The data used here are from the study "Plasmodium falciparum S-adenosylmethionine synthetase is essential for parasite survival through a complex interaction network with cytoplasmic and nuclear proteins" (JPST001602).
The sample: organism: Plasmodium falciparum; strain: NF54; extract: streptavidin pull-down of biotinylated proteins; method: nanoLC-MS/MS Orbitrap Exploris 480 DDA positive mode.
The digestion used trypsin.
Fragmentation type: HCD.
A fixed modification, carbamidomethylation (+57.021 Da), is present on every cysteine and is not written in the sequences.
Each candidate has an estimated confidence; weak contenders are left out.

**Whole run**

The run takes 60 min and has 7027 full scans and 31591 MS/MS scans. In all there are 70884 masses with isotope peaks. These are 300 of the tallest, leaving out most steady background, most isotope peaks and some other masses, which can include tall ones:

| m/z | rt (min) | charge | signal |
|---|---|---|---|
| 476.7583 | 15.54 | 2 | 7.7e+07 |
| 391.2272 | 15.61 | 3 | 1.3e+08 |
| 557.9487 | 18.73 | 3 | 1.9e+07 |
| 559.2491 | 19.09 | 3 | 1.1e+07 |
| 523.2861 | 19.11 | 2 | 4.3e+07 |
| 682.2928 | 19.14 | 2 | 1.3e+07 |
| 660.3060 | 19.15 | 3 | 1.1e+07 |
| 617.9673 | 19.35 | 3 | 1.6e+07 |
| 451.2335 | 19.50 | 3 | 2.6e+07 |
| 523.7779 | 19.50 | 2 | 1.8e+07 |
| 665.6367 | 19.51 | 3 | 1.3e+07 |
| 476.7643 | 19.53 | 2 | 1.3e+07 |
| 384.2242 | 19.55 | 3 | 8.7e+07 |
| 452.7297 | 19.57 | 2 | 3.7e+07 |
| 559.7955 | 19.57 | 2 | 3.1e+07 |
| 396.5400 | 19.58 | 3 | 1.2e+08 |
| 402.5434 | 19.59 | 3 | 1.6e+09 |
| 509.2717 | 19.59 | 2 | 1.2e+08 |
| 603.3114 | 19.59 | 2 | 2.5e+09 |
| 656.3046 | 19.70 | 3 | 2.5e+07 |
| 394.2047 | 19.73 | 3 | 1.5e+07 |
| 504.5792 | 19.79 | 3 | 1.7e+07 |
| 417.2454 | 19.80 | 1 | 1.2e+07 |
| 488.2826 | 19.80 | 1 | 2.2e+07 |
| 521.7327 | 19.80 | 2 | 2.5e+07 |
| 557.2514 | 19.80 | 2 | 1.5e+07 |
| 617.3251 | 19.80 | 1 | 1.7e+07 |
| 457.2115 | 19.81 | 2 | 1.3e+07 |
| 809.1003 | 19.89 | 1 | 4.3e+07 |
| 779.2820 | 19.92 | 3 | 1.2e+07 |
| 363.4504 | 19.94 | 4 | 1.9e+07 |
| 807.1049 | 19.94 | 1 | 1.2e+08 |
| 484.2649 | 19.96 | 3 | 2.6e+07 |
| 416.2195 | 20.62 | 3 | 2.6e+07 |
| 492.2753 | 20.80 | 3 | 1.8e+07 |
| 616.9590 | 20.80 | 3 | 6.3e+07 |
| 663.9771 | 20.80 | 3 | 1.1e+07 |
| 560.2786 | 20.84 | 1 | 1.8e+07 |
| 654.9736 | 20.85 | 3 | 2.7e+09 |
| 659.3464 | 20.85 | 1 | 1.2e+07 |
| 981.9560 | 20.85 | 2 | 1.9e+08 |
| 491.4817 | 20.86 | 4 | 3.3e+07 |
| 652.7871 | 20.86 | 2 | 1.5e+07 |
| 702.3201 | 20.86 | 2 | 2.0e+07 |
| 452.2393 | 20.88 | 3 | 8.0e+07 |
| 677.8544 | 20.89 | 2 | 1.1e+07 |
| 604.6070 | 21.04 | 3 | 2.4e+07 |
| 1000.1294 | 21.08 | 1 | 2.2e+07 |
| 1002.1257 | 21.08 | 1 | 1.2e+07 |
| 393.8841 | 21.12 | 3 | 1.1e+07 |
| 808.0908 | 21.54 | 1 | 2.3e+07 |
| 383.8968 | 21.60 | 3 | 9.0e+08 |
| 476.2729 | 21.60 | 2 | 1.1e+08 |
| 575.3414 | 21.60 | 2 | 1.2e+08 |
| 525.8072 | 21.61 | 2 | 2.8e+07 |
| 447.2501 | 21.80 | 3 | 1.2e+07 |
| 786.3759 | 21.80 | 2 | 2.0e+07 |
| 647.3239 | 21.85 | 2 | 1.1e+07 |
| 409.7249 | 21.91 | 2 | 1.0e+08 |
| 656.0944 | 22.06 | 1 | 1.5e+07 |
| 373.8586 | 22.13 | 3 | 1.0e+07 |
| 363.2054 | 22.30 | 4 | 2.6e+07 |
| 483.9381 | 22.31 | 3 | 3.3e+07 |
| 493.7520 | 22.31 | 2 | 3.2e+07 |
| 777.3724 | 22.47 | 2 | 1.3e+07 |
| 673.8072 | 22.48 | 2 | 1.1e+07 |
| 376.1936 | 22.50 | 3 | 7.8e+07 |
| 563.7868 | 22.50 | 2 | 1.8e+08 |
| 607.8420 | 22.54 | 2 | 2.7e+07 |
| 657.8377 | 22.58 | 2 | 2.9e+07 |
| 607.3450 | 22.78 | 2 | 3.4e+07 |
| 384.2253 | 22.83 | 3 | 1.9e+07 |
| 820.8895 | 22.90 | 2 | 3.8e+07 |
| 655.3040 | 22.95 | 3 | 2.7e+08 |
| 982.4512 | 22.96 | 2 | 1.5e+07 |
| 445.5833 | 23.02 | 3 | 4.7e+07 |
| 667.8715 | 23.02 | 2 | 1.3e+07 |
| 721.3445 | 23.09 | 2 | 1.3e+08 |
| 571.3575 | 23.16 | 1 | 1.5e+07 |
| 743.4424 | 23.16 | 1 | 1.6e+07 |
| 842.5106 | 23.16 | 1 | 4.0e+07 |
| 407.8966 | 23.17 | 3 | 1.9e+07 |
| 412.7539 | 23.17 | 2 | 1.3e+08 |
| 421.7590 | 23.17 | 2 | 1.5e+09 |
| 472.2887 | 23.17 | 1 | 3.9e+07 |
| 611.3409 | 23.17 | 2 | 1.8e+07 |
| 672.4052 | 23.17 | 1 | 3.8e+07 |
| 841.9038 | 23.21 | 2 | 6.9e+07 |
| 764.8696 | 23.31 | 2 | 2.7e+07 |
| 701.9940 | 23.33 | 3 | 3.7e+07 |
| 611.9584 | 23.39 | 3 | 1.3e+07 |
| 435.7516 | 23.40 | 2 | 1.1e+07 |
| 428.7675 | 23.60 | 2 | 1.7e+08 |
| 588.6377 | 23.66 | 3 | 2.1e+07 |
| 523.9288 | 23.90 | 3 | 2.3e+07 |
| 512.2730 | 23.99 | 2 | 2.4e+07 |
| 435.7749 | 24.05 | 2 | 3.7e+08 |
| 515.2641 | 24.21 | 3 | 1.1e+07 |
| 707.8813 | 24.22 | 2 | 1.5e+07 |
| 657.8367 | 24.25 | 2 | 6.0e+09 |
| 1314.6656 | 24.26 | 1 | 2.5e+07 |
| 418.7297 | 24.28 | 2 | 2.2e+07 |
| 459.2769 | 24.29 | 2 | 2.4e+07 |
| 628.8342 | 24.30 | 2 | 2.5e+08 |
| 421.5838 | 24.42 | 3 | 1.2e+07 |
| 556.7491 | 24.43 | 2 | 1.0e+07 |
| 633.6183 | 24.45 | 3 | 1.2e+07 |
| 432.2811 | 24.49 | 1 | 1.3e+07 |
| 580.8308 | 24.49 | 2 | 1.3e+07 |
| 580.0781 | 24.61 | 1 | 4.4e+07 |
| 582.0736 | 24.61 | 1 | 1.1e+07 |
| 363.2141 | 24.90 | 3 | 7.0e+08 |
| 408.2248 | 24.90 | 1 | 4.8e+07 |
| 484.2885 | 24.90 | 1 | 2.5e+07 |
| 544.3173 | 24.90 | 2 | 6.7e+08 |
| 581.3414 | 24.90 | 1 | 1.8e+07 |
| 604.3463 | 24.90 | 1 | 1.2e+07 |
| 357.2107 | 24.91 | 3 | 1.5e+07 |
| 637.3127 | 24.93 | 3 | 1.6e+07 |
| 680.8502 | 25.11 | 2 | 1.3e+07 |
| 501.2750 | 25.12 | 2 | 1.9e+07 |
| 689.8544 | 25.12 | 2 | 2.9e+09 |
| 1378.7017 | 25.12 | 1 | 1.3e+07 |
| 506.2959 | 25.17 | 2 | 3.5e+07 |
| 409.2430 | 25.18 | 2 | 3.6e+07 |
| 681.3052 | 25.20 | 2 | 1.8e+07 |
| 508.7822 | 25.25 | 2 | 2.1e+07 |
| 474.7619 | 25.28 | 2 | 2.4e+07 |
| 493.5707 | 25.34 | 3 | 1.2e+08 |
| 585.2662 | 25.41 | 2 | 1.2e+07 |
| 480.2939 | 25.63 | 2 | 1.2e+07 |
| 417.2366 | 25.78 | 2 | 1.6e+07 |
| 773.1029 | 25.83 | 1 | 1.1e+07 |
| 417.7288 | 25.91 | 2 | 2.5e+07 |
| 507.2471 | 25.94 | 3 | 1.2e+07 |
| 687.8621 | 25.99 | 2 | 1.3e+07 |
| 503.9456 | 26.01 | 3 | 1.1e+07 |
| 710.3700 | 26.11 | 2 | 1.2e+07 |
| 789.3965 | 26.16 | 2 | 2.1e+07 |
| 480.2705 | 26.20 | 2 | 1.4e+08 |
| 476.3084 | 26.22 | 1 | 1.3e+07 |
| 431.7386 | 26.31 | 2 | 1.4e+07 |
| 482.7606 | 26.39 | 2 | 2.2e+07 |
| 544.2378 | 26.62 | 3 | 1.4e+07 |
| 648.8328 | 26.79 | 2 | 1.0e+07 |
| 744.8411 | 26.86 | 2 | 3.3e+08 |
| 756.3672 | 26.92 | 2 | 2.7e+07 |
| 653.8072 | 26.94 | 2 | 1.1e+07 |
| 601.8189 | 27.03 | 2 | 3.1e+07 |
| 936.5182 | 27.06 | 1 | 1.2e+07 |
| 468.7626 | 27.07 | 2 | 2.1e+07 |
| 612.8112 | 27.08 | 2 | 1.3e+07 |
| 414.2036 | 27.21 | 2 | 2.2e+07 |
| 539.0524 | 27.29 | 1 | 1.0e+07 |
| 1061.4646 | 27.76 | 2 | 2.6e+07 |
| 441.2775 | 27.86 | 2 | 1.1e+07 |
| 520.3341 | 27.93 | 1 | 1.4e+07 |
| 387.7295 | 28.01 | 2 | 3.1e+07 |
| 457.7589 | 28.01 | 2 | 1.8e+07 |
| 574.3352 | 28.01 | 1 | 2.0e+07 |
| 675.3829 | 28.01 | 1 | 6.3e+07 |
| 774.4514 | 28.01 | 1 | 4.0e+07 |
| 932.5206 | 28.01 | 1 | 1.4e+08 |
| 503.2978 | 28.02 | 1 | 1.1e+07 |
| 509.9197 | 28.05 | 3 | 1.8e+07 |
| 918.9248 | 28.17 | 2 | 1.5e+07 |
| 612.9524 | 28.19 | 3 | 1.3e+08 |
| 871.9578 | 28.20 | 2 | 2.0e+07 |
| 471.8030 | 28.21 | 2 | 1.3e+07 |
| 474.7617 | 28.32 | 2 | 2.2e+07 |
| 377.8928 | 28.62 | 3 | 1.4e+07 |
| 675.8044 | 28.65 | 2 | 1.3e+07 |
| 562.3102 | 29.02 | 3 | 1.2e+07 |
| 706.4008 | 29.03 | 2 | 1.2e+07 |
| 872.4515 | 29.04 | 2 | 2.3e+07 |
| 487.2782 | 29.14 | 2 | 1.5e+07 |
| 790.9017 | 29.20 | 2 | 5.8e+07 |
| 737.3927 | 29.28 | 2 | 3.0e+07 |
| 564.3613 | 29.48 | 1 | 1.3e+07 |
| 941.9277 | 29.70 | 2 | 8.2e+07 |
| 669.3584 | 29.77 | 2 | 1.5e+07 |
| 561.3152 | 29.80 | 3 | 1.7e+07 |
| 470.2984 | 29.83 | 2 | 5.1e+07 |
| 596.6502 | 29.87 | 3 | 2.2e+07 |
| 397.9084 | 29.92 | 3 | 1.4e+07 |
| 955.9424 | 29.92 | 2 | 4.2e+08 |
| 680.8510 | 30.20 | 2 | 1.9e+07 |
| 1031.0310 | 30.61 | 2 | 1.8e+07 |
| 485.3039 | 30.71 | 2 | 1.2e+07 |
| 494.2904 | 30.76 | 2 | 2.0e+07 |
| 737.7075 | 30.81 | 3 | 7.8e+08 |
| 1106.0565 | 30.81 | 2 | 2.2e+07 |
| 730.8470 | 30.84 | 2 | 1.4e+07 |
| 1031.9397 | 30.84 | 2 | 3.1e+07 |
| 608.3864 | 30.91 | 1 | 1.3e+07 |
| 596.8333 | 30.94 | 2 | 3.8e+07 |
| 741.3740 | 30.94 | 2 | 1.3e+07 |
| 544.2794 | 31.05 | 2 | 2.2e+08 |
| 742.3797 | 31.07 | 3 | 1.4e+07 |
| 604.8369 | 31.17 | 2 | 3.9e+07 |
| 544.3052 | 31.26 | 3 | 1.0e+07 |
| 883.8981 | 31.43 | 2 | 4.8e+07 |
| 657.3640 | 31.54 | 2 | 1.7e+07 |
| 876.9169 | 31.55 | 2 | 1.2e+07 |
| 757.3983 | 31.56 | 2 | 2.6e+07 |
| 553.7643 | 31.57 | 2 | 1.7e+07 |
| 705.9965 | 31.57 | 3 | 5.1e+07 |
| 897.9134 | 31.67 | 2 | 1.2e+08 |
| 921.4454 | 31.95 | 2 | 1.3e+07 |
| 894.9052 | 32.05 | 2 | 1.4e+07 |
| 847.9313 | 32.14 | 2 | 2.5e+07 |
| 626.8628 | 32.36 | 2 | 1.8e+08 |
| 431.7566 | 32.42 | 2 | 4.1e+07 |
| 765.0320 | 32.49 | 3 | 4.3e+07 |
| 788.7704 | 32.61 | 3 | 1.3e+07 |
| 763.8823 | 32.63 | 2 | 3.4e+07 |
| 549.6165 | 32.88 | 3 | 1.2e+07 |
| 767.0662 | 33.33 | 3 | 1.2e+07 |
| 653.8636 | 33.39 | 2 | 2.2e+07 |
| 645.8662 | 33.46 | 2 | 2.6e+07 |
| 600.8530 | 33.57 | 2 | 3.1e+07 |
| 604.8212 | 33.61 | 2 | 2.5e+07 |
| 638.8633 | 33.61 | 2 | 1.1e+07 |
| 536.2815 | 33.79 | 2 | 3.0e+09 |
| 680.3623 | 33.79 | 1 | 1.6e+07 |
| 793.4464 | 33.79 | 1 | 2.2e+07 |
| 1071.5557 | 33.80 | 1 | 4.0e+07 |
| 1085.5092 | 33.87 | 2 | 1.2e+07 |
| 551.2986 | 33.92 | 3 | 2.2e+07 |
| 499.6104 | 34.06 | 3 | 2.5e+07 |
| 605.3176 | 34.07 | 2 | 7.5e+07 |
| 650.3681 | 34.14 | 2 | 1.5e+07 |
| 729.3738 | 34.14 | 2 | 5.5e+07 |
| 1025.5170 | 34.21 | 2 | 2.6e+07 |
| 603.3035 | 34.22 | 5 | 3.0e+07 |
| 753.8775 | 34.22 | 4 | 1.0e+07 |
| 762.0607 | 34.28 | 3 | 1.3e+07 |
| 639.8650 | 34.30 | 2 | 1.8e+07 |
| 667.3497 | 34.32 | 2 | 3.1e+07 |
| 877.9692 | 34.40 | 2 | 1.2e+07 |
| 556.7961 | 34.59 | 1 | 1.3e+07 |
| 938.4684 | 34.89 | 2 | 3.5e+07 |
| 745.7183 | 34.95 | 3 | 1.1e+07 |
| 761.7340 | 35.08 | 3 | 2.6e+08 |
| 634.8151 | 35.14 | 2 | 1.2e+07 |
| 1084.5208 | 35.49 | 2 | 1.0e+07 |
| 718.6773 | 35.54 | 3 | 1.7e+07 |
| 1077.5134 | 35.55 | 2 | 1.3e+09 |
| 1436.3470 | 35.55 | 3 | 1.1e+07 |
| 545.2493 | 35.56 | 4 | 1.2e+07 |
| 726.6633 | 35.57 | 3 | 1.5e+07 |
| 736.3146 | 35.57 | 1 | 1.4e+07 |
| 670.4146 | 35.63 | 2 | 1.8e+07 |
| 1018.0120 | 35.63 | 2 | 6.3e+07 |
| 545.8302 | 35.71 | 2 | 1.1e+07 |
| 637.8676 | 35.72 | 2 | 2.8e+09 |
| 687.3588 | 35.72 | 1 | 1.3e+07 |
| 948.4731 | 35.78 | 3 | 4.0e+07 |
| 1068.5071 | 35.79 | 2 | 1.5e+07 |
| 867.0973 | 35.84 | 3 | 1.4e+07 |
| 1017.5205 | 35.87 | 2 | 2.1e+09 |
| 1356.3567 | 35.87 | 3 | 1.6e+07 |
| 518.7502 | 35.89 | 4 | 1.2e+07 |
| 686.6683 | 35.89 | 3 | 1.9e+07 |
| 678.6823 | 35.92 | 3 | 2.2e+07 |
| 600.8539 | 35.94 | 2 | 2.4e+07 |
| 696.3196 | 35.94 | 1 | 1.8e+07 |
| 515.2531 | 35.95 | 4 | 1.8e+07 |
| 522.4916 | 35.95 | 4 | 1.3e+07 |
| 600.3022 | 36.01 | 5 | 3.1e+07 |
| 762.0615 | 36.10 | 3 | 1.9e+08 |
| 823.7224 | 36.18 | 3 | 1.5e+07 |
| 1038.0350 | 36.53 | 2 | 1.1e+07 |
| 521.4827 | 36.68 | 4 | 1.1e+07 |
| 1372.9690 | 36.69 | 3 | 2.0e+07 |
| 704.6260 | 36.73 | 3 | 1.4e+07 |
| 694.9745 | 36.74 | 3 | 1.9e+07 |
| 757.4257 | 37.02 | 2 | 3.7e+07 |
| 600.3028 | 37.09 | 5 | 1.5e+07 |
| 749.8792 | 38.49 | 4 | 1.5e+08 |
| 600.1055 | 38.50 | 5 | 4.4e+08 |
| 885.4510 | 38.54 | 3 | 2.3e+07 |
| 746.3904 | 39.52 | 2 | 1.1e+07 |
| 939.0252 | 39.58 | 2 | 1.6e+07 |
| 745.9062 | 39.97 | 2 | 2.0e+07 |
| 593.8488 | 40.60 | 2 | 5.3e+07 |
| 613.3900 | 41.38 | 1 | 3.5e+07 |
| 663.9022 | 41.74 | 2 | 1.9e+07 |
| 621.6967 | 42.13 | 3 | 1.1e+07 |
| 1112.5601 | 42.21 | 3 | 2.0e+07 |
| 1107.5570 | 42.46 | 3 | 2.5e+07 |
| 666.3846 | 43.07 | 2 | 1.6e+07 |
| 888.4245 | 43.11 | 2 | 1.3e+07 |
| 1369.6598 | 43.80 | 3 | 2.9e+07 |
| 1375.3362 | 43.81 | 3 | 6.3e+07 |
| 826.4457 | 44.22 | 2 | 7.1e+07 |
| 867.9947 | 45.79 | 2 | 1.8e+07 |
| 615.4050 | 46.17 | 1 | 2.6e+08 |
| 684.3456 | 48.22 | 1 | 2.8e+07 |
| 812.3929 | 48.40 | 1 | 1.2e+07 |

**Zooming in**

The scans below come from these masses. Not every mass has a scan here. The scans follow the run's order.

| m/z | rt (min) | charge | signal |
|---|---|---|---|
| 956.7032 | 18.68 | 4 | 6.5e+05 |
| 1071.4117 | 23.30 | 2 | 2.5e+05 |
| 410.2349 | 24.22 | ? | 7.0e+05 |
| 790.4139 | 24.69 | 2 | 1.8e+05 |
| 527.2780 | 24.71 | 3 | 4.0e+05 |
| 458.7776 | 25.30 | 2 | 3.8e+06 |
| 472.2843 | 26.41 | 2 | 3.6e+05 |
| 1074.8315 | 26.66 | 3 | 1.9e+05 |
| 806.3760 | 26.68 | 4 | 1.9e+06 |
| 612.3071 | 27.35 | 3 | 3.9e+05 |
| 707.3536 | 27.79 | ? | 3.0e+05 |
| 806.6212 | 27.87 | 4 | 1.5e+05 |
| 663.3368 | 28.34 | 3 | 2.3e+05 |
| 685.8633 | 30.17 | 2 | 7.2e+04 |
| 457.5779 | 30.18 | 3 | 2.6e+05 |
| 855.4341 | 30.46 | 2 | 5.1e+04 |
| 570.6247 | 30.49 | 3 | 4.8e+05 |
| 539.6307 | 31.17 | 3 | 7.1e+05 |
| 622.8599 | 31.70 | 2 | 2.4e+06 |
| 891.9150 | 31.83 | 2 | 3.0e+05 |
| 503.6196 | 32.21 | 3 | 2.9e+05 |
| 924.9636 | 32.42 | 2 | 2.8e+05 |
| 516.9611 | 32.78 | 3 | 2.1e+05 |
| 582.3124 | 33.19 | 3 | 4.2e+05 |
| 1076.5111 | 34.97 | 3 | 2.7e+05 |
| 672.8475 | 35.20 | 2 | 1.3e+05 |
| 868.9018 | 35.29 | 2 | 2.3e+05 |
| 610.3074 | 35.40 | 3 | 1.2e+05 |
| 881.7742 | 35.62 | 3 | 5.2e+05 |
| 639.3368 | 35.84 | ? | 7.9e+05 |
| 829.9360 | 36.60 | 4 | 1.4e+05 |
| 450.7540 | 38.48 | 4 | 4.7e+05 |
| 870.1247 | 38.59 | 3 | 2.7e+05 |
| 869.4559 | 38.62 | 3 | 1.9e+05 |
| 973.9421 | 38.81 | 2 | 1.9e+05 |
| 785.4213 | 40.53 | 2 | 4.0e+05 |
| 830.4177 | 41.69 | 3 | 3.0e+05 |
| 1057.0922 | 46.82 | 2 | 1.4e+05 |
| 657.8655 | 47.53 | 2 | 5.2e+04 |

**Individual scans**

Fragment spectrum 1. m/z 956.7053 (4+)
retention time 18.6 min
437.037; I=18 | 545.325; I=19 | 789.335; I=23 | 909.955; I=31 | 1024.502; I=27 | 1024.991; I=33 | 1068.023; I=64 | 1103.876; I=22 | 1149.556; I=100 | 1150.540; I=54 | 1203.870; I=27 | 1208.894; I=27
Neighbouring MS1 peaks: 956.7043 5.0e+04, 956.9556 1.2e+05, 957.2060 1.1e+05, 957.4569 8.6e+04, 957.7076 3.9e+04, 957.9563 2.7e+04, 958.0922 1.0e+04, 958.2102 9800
Interpreted peaks: 909.955 y17++, 1024.502 y19++, 1068.023 y20++, 1149.556 y11, 1208.894 y33+++
Rank 1: AQSETDTQSKNEQEISTQGQEVQKPAQGGESTFQK - 0.60

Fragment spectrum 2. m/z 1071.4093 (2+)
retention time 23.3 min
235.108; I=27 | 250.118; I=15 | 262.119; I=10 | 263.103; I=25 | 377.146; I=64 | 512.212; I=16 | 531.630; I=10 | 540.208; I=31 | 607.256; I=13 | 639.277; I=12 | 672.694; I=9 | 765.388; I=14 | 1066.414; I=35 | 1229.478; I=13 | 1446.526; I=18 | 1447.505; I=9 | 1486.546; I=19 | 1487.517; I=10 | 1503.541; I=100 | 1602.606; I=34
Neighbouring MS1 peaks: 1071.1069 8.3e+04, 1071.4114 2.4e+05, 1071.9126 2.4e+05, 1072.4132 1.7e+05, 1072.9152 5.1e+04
Interpreted peaks: 235.108 a2, 262.119 internal FN, 263.103 b2, 377.146 b3, 512.212 a4, 540.208 b4, 607.256 y5, 639.277 b5, 1066.414 y9, 1229.478 y10, 1446.526 y12, 1503.541 y13, 1602.606 y14
Rank 1: DFNYVGGCYGCNQCNGEK - 0.90

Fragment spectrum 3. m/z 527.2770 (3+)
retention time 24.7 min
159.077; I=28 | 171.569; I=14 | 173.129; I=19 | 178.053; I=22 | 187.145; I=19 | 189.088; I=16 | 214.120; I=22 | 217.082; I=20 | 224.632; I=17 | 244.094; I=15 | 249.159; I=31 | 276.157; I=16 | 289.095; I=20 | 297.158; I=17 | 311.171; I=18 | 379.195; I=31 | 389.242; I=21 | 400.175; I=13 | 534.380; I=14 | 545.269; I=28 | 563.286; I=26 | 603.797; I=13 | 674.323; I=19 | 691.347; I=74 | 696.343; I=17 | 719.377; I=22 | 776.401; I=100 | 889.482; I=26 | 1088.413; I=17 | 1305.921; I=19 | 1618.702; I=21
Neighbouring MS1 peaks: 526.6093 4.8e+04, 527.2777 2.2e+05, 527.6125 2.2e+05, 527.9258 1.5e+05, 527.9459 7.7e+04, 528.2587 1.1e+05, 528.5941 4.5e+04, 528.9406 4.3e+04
Interpreted peaks: 276.157 y2, 289.095 internal GAC, 379.195 b3, 389.242 y3, 545.269 b5-H2O, 563.286 b5, 674.323 b6-NH3, 691.347 b6, 719.377 y6, 776.401 y7, 889.482 y8
Rank 1: KYSPSQIGACVLEK - 0.99

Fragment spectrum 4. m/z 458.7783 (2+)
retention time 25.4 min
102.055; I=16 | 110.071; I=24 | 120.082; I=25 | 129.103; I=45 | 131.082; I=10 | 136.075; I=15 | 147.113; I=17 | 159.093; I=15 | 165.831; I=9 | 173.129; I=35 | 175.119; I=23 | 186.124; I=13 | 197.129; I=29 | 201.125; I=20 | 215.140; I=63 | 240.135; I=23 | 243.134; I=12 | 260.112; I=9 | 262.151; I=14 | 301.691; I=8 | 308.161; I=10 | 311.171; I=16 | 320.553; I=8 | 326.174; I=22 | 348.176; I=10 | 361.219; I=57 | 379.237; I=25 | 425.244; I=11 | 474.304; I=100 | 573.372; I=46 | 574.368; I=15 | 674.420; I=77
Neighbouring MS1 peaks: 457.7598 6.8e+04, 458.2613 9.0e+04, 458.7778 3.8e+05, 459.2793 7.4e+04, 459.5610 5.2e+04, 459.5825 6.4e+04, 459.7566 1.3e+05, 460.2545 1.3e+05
Interpreted peaks: 102.055 a1, 173.129 internal TV-CO, 175.119 y1, 201.125 internal TV, 215.140 a2, 243.134 b2, 262.151 y2, 326.174 b3-H2O, 361.219 y3, 425.244 b4-H2O, 474.304 y4, 573.372 y5, 674.420 y6
Rank 1: ELTVIVSR - 0.99

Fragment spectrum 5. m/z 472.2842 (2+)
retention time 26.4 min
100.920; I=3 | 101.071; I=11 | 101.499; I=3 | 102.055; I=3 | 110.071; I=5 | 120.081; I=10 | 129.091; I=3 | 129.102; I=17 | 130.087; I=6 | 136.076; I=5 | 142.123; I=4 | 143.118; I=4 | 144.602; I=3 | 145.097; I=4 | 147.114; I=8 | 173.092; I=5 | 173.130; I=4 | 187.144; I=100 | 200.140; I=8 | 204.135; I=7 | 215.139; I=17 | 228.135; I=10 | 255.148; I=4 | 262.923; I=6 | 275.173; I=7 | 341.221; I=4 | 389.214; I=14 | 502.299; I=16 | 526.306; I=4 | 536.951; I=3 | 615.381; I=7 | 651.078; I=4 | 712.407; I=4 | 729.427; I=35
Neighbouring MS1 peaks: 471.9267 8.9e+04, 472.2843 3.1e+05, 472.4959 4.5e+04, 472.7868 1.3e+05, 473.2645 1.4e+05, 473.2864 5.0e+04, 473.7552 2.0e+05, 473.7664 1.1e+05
Interpreted peaks: 129.102 y1-H2O, 130.087 y1-NH3, 147.114 y1, 187.144 a2, 200.140 internal IN-CO, 204.135 y2, 215.139 b2, 228.135 internal IN, 275.173 y3, 341.221 internal INI, 389.214 y4, 502.299 y5, 615.381 y6, 712.407 y7-NH3, 729.427 y7
Rank 1: TINILNAGK - 0.99

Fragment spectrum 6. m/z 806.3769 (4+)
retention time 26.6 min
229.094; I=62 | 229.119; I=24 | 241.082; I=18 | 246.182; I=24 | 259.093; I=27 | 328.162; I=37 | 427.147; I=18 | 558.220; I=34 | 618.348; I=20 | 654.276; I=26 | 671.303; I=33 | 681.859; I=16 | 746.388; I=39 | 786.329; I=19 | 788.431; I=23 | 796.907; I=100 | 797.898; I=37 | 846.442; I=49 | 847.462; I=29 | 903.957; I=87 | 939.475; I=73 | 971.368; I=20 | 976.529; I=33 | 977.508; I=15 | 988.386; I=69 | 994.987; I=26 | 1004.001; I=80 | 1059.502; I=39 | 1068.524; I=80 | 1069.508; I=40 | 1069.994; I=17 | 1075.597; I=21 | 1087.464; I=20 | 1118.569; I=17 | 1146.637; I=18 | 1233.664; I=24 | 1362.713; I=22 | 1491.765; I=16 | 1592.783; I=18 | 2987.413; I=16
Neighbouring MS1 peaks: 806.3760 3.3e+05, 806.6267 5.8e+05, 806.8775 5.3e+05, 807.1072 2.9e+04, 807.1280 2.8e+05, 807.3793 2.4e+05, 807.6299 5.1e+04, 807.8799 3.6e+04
Interpreted peaks: 229.094 b2, 229.119 internal DL, 241.082 internal EE-H2O, 246.182 y2, 259.093 internal EE, 328.162 b3, 558.220 b5, 618.348 y5, 654.276 b6-NH3, 671.303 b6, 681.859 y12++, 746.388 y13++, 786.329 b7, 796.907 y14++, 846.442 y15++, 903.957 y16++, 939.475 y17++, 971.368 b9-NH3, 976.529 y8, 988.386 b9, 994.987 y18-H2O++, 1004.001 y18++, 1059.502 y19-H2O++, 1068.524 y19++, 1075.597 y9, 1087.464 b10, 1146.637 y10, 1233.664 y11, 1362.713 y12, 1491.765 y13, 1592.783 y14
Rank 1: NNVDDLDSDVEEADVTEESAVETKKDEVK - 0.99

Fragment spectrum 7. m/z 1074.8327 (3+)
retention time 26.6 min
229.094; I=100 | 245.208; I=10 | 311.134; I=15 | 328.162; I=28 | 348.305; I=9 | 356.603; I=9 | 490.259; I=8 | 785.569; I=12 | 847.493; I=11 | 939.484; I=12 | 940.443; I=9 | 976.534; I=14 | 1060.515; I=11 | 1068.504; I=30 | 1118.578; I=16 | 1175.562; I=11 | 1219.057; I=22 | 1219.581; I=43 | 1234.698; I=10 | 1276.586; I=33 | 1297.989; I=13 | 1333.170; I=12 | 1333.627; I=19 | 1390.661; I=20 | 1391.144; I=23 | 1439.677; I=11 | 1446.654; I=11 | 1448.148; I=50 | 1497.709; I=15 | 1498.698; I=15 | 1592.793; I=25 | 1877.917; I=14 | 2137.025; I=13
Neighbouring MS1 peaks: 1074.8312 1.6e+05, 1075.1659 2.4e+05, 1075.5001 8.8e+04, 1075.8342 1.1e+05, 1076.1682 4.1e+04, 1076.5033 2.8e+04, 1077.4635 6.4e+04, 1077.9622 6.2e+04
The same neutral mass as scan 6, in a different charge state and at about the same time. The peaks in common include that scan's b2, b3, y8, y14, y17++ and y19++.
Interpreted peaks: 229.094 b2, 311.134 b3-NH3, 328.162 b3, 490.259 y4, 847.493 y7, 939.484 y17++, 976.534 y8, 1068.504 y19++, 1175.562 y21++, 1219.057 y22++, 1276.586 y23++, 1390.661 y25++, 1448.148 y26++, 1497.709 y27++, 1592.793 y14, 1877.917 y17
Rank 1: NNVDDLDSDVEEADVTEESAVETKKDEVK - 0.90

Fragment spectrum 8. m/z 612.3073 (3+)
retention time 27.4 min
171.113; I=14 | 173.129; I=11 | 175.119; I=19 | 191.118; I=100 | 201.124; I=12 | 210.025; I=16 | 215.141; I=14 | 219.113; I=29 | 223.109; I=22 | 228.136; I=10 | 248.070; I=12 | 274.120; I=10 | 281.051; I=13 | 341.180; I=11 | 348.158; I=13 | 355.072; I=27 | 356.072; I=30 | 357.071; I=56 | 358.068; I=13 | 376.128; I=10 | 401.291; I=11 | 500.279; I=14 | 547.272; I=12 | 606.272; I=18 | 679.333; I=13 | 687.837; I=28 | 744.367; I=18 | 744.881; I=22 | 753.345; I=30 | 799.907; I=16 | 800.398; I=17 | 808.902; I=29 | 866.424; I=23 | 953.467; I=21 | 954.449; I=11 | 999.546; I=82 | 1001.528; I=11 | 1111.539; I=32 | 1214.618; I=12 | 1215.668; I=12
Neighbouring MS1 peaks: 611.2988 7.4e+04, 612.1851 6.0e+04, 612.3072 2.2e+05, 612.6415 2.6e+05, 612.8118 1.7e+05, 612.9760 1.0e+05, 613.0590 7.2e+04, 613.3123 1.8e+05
Interpreted peaks: 175.119 y1, 191.118 a2, 219.113 b2, 248.070 internal CS, 274.120 internal LC, 348.158 b3, 376.128 internal CSQ, 401.291 y3, 500.279 y8++, 679.333 y11-NH3++, 687.837 y11++, 799.907 y13-H2O++, 800.398 y13-NH3++, 808.902 y13++, 999.546 y8
Rank 1: AFELCSQPEKEDIIR - 0.99

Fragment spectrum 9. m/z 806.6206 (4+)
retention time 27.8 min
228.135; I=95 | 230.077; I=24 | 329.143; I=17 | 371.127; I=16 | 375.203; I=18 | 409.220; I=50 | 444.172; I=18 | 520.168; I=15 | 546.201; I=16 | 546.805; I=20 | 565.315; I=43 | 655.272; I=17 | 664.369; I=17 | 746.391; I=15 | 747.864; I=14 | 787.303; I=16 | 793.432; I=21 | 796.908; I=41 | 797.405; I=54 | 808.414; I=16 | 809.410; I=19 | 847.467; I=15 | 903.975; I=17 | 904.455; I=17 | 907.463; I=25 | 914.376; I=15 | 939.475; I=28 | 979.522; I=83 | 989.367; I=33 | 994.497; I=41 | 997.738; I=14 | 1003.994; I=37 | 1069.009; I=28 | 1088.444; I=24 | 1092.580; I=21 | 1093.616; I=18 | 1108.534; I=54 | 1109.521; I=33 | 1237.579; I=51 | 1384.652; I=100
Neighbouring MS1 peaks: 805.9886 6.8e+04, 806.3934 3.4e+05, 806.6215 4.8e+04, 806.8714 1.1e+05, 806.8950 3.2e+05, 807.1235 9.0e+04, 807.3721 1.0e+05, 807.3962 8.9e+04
Interpreted peaks: 230.077 b2, 329.143 b3, 444.172 b4, 565.315 y10-NH3++, 746.391 y13++, 787.303 b7, 796.908 y14++, 797.405 y14++ iso1, 939.475 y17++, 989.367 b9, 1003.994 y18++, 1088.444 b10, 1109.521 y20-NH3++
Rank 1: NN(deam)VDDLDSDVEEADVTEESAVETKKDEVK - 0.50; or N(deam)NVDDLDSDVEEADVTEESAVETKKDEVK - 0.40

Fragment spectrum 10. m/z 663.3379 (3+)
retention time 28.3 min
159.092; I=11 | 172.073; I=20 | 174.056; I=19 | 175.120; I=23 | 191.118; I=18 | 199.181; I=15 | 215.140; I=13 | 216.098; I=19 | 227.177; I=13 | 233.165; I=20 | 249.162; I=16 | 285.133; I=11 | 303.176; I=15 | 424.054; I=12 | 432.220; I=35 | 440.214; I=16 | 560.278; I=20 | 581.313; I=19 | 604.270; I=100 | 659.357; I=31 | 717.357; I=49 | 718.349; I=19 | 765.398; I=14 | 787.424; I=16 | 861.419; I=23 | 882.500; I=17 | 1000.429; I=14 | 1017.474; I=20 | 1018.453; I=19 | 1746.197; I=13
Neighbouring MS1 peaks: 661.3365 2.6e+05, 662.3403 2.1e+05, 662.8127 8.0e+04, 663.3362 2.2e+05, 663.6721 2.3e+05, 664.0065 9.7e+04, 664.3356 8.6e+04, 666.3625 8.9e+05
Interpreted peaks: 172.073 internal GN, 175.120 y1, 303.176 y3, 432.220 y4, 604.270 y6, 717.357 y7, 787.424 b7, 882.500 b8-H2O, 1000.429 y10-NH3, 1017.474 y10
Rank 1: ESLKELSLAGNELGDEGAR - 0.90

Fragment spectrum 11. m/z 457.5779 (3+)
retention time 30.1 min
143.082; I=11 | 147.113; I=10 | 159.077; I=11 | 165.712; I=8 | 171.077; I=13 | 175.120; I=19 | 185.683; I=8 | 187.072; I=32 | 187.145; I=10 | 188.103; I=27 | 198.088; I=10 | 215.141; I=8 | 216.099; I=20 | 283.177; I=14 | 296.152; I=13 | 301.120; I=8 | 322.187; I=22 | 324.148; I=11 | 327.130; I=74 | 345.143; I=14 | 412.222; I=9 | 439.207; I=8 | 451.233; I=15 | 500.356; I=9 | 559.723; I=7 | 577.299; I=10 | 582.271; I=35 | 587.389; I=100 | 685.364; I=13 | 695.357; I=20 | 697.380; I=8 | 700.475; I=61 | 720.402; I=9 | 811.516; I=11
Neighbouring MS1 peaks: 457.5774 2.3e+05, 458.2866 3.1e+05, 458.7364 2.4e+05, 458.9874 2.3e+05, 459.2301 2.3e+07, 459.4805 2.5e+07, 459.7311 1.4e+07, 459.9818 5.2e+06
Interpreted peaks: 175.120 y1, 322.187 y2, 451.233 y3, 577.299 b5, 582.271 y4, 695.357 y5
Rank 1: YKEGVVLMEFR - 0.99

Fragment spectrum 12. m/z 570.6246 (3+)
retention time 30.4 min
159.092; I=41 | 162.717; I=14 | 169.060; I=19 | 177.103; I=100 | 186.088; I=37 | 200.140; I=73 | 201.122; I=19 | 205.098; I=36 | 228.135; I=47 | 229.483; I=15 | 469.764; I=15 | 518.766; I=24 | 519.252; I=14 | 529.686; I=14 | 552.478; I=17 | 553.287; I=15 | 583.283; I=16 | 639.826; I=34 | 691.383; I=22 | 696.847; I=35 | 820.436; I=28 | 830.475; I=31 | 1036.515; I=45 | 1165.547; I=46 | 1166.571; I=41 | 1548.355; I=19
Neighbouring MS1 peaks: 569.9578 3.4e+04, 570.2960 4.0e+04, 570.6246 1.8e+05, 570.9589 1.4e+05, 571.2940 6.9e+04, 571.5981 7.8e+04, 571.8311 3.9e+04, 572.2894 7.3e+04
Interpreted peaks: 177.103 a2, 200.140 internal IN-CO, 205.098 b2, 228.135 internal IN, 518.766 y9++, 583.283 y10++, 639.826 y11++, 696.847 y12++, 820.436 y7, 1036.515 y9, 1165.547 y10
Rank 1: GFINIETDESGLMRK - 0.99

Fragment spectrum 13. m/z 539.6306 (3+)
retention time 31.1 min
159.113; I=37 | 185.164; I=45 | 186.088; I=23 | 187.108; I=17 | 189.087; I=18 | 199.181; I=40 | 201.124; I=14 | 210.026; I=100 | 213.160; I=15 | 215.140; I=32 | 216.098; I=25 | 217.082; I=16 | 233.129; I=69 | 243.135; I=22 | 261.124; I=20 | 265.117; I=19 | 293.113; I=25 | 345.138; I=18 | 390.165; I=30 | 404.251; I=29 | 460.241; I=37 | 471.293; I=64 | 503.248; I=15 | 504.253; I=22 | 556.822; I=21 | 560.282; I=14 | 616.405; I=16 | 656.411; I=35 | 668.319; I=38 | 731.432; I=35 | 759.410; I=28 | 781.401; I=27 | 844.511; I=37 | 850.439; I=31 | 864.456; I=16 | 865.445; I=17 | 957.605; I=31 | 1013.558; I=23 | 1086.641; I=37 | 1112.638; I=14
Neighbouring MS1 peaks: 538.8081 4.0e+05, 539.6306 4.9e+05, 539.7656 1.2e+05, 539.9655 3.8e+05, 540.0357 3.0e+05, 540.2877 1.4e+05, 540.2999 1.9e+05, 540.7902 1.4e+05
Interpreted peaks: 159.113 a2, 187.108 b2, 404.251 y3, 616.405 y5, 731.432 y6, 759.410 y13++, 844.511 y7, 957.605 y8, 1086.641 y9
Rank 1: VSESQELIDLVKEK - 0.99

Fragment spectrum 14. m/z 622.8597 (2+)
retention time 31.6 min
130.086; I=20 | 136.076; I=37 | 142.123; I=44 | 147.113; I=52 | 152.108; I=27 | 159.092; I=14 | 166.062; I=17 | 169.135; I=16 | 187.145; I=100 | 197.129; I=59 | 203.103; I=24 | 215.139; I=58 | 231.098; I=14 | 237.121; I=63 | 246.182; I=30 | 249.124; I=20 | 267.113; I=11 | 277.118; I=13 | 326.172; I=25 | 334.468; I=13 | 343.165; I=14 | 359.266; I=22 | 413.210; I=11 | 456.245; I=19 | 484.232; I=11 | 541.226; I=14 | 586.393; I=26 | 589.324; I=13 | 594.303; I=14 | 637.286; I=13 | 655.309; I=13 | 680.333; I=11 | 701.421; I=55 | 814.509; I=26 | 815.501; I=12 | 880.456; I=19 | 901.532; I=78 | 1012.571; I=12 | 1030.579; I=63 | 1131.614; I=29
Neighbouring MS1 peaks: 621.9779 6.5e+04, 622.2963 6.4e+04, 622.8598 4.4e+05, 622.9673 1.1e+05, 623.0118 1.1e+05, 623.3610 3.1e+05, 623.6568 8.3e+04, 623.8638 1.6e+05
Interpreted peaks: 130.086 y1-NH3, 147.113 y1, 187.145 a2, 197.129 b2-H2O, 203.103 internal TE-CO, 215.139 b2, 231.098 internal TE, 246.182 y2, 326.172 b3-H2O, 359.266 y3, 456.245 internal IDNI, 586.393 y5, 701.421 y6, 814.509 y7, 901.532 y8, 1012.571 y9-H2O, 1030.579 y9
Rank 1: LTESIDNILVK - 0.99

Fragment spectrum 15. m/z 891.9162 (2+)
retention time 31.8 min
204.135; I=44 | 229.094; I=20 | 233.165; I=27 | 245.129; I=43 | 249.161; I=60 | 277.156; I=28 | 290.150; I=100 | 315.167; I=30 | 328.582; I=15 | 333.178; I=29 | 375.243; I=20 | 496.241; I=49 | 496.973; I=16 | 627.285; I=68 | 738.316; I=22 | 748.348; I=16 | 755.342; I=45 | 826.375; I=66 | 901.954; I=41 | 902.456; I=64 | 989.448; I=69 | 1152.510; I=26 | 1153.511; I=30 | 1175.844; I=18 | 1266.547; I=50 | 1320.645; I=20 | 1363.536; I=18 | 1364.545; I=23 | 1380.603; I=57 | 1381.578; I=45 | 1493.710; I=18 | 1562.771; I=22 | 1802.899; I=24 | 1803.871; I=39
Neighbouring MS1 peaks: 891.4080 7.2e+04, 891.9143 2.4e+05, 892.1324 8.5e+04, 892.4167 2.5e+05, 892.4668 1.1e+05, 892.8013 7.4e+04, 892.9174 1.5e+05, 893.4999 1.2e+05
Interpreted peaks: 204.135 y2, 229.094 internal NN, 290.150 b3, 315.167 y3-H2O, 333.178 y3, 496.241 y4, 627.285 y5, 738.316 y6-NH3, 755.342 y6, 826.375 y7, 989.448 y8, 1152.510 y9, 1153.511 y9 iso1, 1266.547 y10, 1380.603 y11
Rank 1: AAFLNNYYAQMYEGK - 0.99

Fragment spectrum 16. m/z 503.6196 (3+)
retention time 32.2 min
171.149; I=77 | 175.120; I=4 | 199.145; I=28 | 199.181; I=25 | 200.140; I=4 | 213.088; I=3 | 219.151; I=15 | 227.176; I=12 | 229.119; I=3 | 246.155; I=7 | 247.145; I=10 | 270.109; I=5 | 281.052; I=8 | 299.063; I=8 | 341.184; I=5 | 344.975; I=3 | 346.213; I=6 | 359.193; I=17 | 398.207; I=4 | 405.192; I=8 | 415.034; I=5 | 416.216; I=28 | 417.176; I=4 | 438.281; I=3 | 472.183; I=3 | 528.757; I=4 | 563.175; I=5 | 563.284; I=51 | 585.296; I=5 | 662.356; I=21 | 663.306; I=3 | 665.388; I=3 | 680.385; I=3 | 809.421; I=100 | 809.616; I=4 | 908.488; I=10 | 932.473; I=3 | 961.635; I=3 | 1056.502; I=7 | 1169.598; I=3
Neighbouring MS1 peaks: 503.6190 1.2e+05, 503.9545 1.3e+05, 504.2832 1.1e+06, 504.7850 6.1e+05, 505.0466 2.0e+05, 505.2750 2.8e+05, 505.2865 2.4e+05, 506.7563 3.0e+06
Interpreted peaks: 199.181 a2, 227.176 b2, 528.757 y8++, 585.296 y9++, 1056.502 y8, 1169.598 y9
Rank 1: ILLLDCTLEYKK - 0.90
Probably mixed in: VVFVFGPDK, 2+, precursor 504.28. Ions: 199.145 b2, 346.213 b3, 359.193 y3, 416.216 y4, 563.284 y5, 662.356 y6, 809.421 y7, 908.488 y8

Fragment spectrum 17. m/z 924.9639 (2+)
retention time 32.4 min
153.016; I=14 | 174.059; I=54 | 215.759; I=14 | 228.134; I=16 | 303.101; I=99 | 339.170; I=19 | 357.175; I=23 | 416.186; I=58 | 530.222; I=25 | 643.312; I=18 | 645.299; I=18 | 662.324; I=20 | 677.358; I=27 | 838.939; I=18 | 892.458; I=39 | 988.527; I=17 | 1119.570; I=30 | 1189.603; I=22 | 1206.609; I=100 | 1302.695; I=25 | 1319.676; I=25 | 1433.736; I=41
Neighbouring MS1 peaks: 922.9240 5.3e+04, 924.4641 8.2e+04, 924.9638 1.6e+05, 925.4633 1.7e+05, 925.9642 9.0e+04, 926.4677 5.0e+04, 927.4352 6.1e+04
Interpreted peaks: 174.059 b1, 228.134 internal IN, 303.101 b2, 357.175 internal EIN, 416.186 b3, 530.222 b4, 643.312 b5, 677.358 y6, 892.458 y8, 1119.570 y10, 1206.609 y11, 1433.736 y13
Rank 1: (ac)-MEINISNITNSSNNKK - 0.99

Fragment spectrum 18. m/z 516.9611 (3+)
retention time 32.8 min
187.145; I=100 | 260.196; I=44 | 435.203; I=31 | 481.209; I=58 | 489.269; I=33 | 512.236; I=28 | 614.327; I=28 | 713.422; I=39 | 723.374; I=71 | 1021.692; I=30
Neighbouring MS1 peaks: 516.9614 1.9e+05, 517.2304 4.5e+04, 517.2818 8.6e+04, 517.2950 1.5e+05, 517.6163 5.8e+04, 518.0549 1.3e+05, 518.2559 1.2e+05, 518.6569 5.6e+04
Interpreted peaks: 187.145 a2, 260.196 y2, 489.269 y4, 713.422 b6, 723.374 y6
Rank 1: TLKLEQLSFNDLK - 0.90

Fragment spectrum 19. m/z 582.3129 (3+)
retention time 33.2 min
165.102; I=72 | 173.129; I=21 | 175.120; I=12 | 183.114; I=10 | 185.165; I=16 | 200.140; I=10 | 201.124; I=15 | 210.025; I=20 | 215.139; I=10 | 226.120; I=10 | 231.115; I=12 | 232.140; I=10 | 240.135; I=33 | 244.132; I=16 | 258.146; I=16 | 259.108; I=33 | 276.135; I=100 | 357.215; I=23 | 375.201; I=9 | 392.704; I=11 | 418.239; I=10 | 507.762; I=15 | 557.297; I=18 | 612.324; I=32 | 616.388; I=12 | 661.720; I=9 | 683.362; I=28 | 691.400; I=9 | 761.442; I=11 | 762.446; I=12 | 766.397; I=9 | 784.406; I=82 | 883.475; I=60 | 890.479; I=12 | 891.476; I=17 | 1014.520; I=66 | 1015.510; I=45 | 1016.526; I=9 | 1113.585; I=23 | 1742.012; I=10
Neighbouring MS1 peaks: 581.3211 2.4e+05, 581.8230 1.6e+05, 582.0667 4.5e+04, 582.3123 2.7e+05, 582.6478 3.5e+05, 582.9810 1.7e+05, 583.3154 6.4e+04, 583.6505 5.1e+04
Interpreted peaks: 173.129 internal SL-CO, 175.120 y1, 183.114 internal SL-H2O, 201.124 internal SL, 226.120 internal VGS-H2O, 231.115 internal VM, 232.140 y2, 240.135 internal GSL-H2O, 244.132 internal VGS, 258.146 internal GSL, 259.108 b2-NH3, 276.135 b2, 357.215 internal VGSL, 375.201 b3, 392.704 y8++, 418.239 y4, 507.762 y10++, 557.297 y11++, 612.324 y6, 683.362 y7, 766.397 y8-H2O, 784.406 y8, 883.475 y9, 1014.520 y10, 1113.585 y11
Rank 1: FQVGSLVMVTAGHSVGR - 0.99

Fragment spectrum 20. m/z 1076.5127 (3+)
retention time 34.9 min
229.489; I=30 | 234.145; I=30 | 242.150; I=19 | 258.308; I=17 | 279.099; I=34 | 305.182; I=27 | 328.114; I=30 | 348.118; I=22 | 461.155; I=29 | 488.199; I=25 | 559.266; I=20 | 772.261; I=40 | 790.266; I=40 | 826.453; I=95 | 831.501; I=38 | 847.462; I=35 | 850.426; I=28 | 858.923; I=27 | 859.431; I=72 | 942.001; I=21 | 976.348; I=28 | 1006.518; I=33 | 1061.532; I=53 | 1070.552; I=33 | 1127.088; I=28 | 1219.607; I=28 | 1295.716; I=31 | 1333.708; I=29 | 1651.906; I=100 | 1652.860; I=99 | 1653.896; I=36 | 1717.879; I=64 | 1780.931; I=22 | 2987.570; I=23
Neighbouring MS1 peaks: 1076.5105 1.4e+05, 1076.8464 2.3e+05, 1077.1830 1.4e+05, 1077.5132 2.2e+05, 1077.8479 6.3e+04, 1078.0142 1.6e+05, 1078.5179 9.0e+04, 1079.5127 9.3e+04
Interpreted peaks: 234.145 y2, 242.150 internal IQ, 305.182 y3, 328.114 b3-H2O, 461.155 b4, 488.199 internal QETE, 772.261 b7-H2O, 790.266 b7, 826.453 y16++, 831.501 y8, 976.348 b8, 1061.532 y20-NH3++, 1219.607 y22++, 1295.716 y12, 1651.906 y16, 1780.931 y17
Rank 1: DTEDEEAWIQETEPSATSTYLGKDLIASK - 0.90

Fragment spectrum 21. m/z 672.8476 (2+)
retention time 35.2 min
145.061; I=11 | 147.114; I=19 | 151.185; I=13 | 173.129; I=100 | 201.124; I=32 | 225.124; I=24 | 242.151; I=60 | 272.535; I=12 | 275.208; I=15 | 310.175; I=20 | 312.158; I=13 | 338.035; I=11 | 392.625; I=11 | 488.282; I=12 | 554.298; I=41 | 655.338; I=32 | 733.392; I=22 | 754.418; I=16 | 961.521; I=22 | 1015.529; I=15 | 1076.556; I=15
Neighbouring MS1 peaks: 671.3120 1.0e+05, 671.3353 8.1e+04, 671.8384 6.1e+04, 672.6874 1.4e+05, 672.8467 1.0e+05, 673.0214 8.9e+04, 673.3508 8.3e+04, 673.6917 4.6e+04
Interpreted peaks: 147.114 y1, 173.129 a2, 201.124 b2, 310.175 y2, 312.158 b3-H2O, 554.298 y4, 655.338 y5, 754.418 y6, 1015.529 y8
Rank 1: SIENFVTPFYK - 0.99

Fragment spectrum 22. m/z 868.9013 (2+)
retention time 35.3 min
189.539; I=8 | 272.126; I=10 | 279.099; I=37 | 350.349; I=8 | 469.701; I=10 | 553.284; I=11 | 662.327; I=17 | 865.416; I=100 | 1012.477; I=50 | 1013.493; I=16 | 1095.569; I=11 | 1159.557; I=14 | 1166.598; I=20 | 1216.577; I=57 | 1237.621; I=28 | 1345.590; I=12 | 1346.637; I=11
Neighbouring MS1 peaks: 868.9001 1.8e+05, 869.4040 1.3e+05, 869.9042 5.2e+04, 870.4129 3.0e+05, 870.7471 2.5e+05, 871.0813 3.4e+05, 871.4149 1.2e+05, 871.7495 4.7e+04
Interpreted peaks: 279.099 b2, 865.416 y7, 1012.477 y8, 1159.557 y9, 1216.577 y10
Rank 1: YDLEGFFPTSNQYR - 0.90

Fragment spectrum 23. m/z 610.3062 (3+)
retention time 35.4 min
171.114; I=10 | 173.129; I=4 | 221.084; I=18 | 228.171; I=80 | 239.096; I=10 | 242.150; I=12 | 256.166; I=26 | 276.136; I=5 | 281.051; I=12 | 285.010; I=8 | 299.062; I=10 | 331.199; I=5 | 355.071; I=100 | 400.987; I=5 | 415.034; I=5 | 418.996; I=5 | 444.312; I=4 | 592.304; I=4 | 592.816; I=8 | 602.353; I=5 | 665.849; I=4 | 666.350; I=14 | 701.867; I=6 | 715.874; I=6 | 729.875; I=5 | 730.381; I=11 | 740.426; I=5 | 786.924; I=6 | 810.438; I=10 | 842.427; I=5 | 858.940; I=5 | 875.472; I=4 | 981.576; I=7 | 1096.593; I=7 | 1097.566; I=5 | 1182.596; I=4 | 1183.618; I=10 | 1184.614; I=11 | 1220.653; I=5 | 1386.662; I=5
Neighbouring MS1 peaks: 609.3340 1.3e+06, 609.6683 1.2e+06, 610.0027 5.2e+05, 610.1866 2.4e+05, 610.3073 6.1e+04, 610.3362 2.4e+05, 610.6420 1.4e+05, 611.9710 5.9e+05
Interpreted peaks: none
Rank 1: no peptide assigned

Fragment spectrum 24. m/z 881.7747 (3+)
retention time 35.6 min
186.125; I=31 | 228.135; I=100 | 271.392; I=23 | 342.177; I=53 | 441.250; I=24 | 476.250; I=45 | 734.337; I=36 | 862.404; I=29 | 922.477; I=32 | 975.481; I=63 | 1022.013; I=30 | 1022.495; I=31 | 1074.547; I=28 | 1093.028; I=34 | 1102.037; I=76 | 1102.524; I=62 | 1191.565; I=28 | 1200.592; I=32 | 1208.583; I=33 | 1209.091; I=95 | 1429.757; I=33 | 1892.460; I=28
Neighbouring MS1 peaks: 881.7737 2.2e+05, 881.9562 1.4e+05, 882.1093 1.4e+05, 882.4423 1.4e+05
Interpreted peaks: 228.135 b2, 342.177 b3, 441.250 b4, 476.250 y4, 734.337 y6, 862.404 y7, 922.477 y16++, 975.481 y8, 1022.013 y18++, 1074.547 y9, 1093.028 y19-H2O++, 1102.037 y19++, 1208.583 y21++, 1429.757 y12
Rank 1: VQNVCAQGEDILNKVLQEESQNK - 0.99

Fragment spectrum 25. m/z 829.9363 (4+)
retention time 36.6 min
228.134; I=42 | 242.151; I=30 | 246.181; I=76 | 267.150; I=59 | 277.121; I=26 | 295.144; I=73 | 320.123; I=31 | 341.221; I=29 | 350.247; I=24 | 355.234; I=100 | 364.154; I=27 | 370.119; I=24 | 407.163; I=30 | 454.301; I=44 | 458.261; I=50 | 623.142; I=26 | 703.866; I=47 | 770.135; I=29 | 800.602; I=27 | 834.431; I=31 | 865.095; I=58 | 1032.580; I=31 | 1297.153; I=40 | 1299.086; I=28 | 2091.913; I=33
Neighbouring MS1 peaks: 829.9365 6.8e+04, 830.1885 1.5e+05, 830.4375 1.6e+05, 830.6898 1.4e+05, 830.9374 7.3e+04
Interpreted peaks: 246.181 y2, 355.234 b3, 454.301 b4, 458.261 y4, 703.866 y12++, 1032.580 y9
Rank 1: IIQVLGTPTEDQLKEMNPNYADIKFPDVK - 0.60

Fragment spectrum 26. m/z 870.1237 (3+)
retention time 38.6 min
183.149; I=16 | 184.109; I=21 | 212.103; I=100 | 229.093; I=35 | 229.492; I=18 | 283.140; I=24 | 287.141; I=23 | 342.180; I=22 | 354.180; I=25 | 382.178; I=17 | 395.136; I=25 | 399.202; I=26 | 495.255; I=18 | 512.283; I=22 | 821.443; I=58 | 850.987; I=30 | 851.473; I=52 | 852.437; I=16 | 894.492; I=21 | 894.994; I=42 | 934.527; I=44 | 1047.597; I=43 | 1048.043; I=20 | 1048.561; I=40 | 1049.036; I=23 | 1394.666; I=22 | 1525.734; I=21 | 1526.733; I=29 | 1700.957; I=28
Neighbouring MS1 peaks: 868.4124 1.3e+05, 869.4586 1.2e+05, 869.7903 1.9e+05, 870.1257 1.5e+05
Interpreted peaks: 342.180 internal INN, 382.178 b4-NH3, 399.202 b4, 495.255 b5-NH3, 512.283 b5, 821.443 y8, 850.987 y16++, 894.492 y17++, 894.994 y17++ iso1, 934.527 y9, 1047.597 y10, 1048.043 y19++, 1700.957 y16
Rank 1: GINNICFSPIDTNLLLSSGKDVTK at M+2 - 0.90

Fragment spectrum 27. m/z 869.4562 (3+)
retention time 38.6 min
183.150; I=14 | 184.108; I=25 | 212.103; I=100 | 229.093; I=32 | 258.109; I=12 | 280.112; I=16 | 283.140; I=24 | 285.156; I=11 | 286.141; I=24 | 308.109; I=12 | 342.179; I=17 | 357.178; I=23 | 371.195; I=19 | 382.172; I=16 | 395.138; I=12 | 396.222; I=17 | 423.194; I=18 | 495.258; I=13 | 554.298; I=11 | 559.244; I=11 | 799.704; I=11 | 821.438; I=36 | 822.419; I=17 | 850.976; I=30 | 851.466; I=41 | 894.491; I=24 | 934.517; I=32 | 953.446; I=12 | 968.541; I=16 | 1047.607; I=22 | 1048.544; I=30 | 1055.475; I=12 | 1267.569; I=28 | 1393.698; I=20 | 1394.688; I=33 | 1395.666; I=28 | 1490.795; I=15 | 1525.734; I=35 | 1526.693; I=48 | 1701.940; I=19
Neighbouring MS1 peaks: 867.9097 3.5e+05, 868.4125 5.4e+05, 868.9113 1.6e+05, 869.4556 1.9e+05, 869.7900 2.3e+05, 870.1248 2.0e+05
Interpreted peaks: 285.156 b3, 342.179 internal INN, 382.172 b4-NH3, 395.138 internal CFS, 495.258 b5-NH3, 821.438 y8, 850.976 y16++, 894.491 y17++, 934.517 y9, 1047.607 y10, 1490.795 y14
Rank 1: GINNICFSPIDTNLLLSSGKDVTK - 0.90

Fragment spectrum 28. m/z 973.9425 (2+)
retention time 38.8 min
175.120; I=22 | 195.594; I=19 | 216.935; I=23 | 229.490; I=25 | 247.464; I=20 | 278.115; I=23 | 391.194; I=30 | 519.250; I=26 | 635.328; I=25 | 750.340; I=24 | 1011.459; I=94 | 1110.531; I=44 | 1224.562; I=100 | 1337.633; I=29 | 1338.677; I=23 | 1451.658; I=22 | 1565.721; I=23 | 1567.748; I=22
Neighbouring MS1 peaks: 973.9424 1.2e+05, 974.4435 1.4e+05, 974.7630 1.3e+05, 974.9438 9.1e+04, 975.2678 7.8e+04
Interpreted peaks: 175.120 y1, 278.115 internal YN, 391.194 y3, 635.328 y5, 750.340 y6, 1011.459 y8, 1110.531 y9, 1224.562 y10, 1337.633 y11, 1565.721 y13
Rank 1: SMYNNLNVFNDMLSER - 0.99

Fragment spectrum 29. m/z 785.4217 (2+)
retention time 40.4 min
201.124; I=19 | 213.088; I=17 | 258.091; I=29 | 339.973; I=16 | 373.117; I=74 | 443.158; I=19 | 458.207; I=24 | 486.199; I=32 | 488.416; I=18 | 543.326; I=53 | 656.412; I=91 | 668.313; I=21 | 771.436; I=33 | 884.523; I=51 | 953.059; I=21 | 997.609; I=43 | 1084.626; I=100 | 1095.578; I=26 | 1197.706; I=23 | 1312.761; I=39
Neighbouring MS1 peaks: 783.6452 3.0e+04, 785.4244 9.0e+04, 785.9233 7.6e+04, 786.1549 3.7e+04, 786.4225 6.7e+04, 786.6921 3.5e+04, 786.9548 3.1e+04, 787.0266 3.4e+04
Interpreted peaks: 201.124 internal LS, 213.088 internal PD, 258.091 b2, 373.117 b3, 458.207 a4, 486.199 b4, 543.326 y5, 656.412 y6, 668.313 b6-H2O, 771.436 y7, 884.523 y8, 997.609 y9, 1084.626 y10, 1197.706 y11, 1312.761 y12
Rank 1: CPDLSLIDLPGITR - 0.99

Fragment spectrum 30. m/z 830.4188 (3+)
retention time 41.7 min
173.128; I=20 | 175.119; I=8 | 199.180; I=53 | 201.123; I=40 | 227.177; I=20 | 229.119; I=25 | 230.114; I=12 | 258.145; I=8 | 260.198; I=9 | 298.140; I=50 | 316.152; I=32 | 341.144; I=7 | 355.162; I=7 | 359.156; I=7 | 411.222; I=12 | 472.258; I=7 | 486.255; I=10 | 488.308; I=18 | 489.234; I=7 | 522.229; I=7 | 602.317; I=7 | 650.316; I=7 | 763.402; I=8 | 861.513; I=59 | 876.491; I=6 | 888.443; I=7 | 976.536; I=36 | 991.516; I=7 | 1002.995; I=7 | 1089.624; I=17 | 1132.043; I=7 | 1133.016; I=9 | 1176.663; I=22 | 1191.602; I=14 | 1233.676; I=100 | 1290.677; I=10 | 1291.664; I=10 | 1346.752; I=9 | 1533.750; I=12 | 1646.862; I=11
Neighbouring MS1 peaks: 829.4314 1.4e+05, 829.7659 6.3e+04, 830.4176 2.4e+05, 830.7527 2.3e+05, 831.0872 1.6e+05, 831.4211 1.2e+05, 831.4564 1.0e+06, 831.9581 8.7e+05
Interpreted peaks: 199.180 a2, 227.177 b2, 258.145 y2-H2O, 359.156 internal ETQ, 522.229 y4, 650.316 y5, 763.402 y6, 876.491 y7, 888.443 y15++, 991.516 y8, 1002.995 y17++, 1132.043 y19++, 1191.602 y10, 1290.677 y11, 1533.750 y13, 1646.862 y14
Rank 1: LIEETQELNEVEADLIKDMEK - 0.99

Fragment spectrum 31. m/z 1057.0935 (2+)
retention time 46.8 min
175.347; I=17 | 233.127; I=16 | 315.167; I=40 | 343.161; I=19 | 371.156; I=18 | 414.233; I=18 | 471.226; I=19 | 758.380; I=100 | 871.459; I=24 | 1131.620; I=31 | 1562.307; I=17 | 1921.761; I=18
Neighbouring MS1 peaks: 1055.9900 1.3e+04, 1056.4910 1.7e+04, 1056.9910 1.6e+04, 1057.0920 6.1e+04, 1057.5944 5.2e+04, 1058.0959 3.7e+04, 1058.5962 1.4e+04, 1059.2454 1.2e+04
Interpreted peaks: 315.167 b3, 343.161 internal NDL, 414.233 internal SNLV, 758.380 y7, 871.459 y8, 1131.620 y10
Rank 1: ISNLVNDLIFLLPQSNANK - 0.60

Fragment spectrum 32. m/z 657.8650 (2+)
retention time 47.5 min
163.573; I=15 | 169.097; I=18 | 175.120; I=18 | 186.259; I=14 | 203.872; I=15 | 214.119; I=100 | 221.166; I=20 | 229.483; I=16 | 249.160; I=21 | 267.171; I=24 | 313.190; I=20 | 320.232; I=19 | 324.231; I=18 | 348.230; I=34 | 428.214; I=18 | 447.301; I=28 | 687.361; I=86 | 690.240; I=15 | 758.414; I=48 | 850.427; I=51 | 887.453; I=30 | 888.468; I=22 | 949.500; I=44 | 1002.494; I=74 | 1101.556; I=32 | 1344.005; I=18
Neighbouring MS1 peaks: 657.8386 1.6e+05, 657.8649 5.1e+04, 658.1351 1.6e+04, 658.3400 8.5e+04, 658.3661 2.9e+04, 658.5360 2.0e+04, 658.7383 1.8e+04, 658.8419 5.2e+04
Interpreted peaks: none
Rank 1: not identified

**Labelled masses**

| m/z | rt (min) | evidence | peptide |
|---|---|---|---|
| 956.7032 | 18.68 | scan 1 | AQSETDTQSKNEQEISTQGQEVQKPAQGGESTFQK (uncertain) |
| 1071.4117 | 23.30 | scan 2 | DFNYVGGCYGCNQCNGEK |
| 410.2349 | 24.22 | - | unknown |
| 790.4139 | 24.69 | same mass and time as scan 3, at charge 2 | KYSPSQIGACVLEK |
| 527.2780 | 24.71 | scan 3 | KYSPSQIGACVLEK |
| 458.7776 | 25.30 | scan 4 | ELTVIVSR |
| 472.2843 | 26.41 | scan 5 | TINILNAGK |
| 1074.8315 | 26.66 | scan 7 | NNVDDLDSDVEEADVTEESAVETKKDEVK |
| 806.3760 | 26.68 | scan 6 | NNVDDLDSDVEEADVTEESAVETKKDEVK |
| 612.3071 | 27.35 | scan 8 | AFELCSQPEKEDIIR |
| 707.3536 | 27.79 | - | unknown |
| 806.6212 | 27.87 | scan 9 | NN(deam)VDDLDSDVEEADVTEESAVETKKDEVK (site uncertain) |
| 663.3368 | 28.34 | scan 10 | ESLKELSLAGNELGDEGAR |
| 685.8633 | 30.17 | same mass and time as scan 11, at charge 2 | YKEGVVLMEFR |
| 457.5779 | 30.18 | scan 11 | YKEGVVLMEFR |
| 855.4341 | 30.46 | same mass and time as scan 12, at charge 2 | GFINIETDESGLMRK |
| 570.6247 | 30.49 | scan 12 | GFINIETDESGLMRK |
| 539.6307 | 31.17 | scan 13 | VSESQELIDLVKEK |
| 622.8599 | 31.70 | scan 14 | LTESIDNILVK |
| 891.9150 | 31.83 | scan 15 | AAFLNNYYAQMYEGK |
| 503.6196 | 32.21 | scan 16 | ILLLDCTLEYKK |
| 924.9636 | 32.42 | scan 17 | (ac)-MEINISNITNSSNNKK |
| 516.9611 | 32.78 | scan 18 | TLKLEQLSFNDLK |
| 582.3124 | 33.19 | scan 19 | FQVGSLVMVTAGHSVGR |
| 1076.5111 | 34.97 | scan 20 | DTEDEEAWIQETEPSATSTYLGKDLIASK |
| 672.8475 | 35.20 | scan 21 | SIENFVTPFYK |
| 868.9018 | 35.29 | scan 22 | YDLEGFFPTSNQYR |
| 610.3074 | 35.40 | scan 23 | unknown |
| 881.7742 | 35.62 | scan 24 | VQNVCAQGEDILNKVLQEESQNK |
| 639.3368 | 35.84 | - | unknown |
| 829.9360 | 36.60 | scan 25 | IIQVLGTPTEDQLKEMNPNYADIKFPDVK (uncertain) |
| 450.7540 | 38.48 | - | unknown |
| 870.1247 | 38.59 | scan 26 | GINNICFSPIDTNLLLSSGKDVTK at M+2 |
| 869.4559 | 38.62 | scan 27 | GINNICFSPIDTNLLLSSGKDVTK |
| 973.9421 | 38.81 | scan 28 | SMYNNLNVFNDMLSER |
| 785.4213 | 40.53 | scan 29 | CPDLSLIDLPGITR |
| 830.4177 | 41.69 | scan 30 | LIEETQELNEVEADLIKDMEK |
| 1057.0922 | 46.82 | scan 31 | ISNLVNDLIFLLPQSNANK (uncertain) |
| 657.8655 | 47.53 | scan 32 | unknown |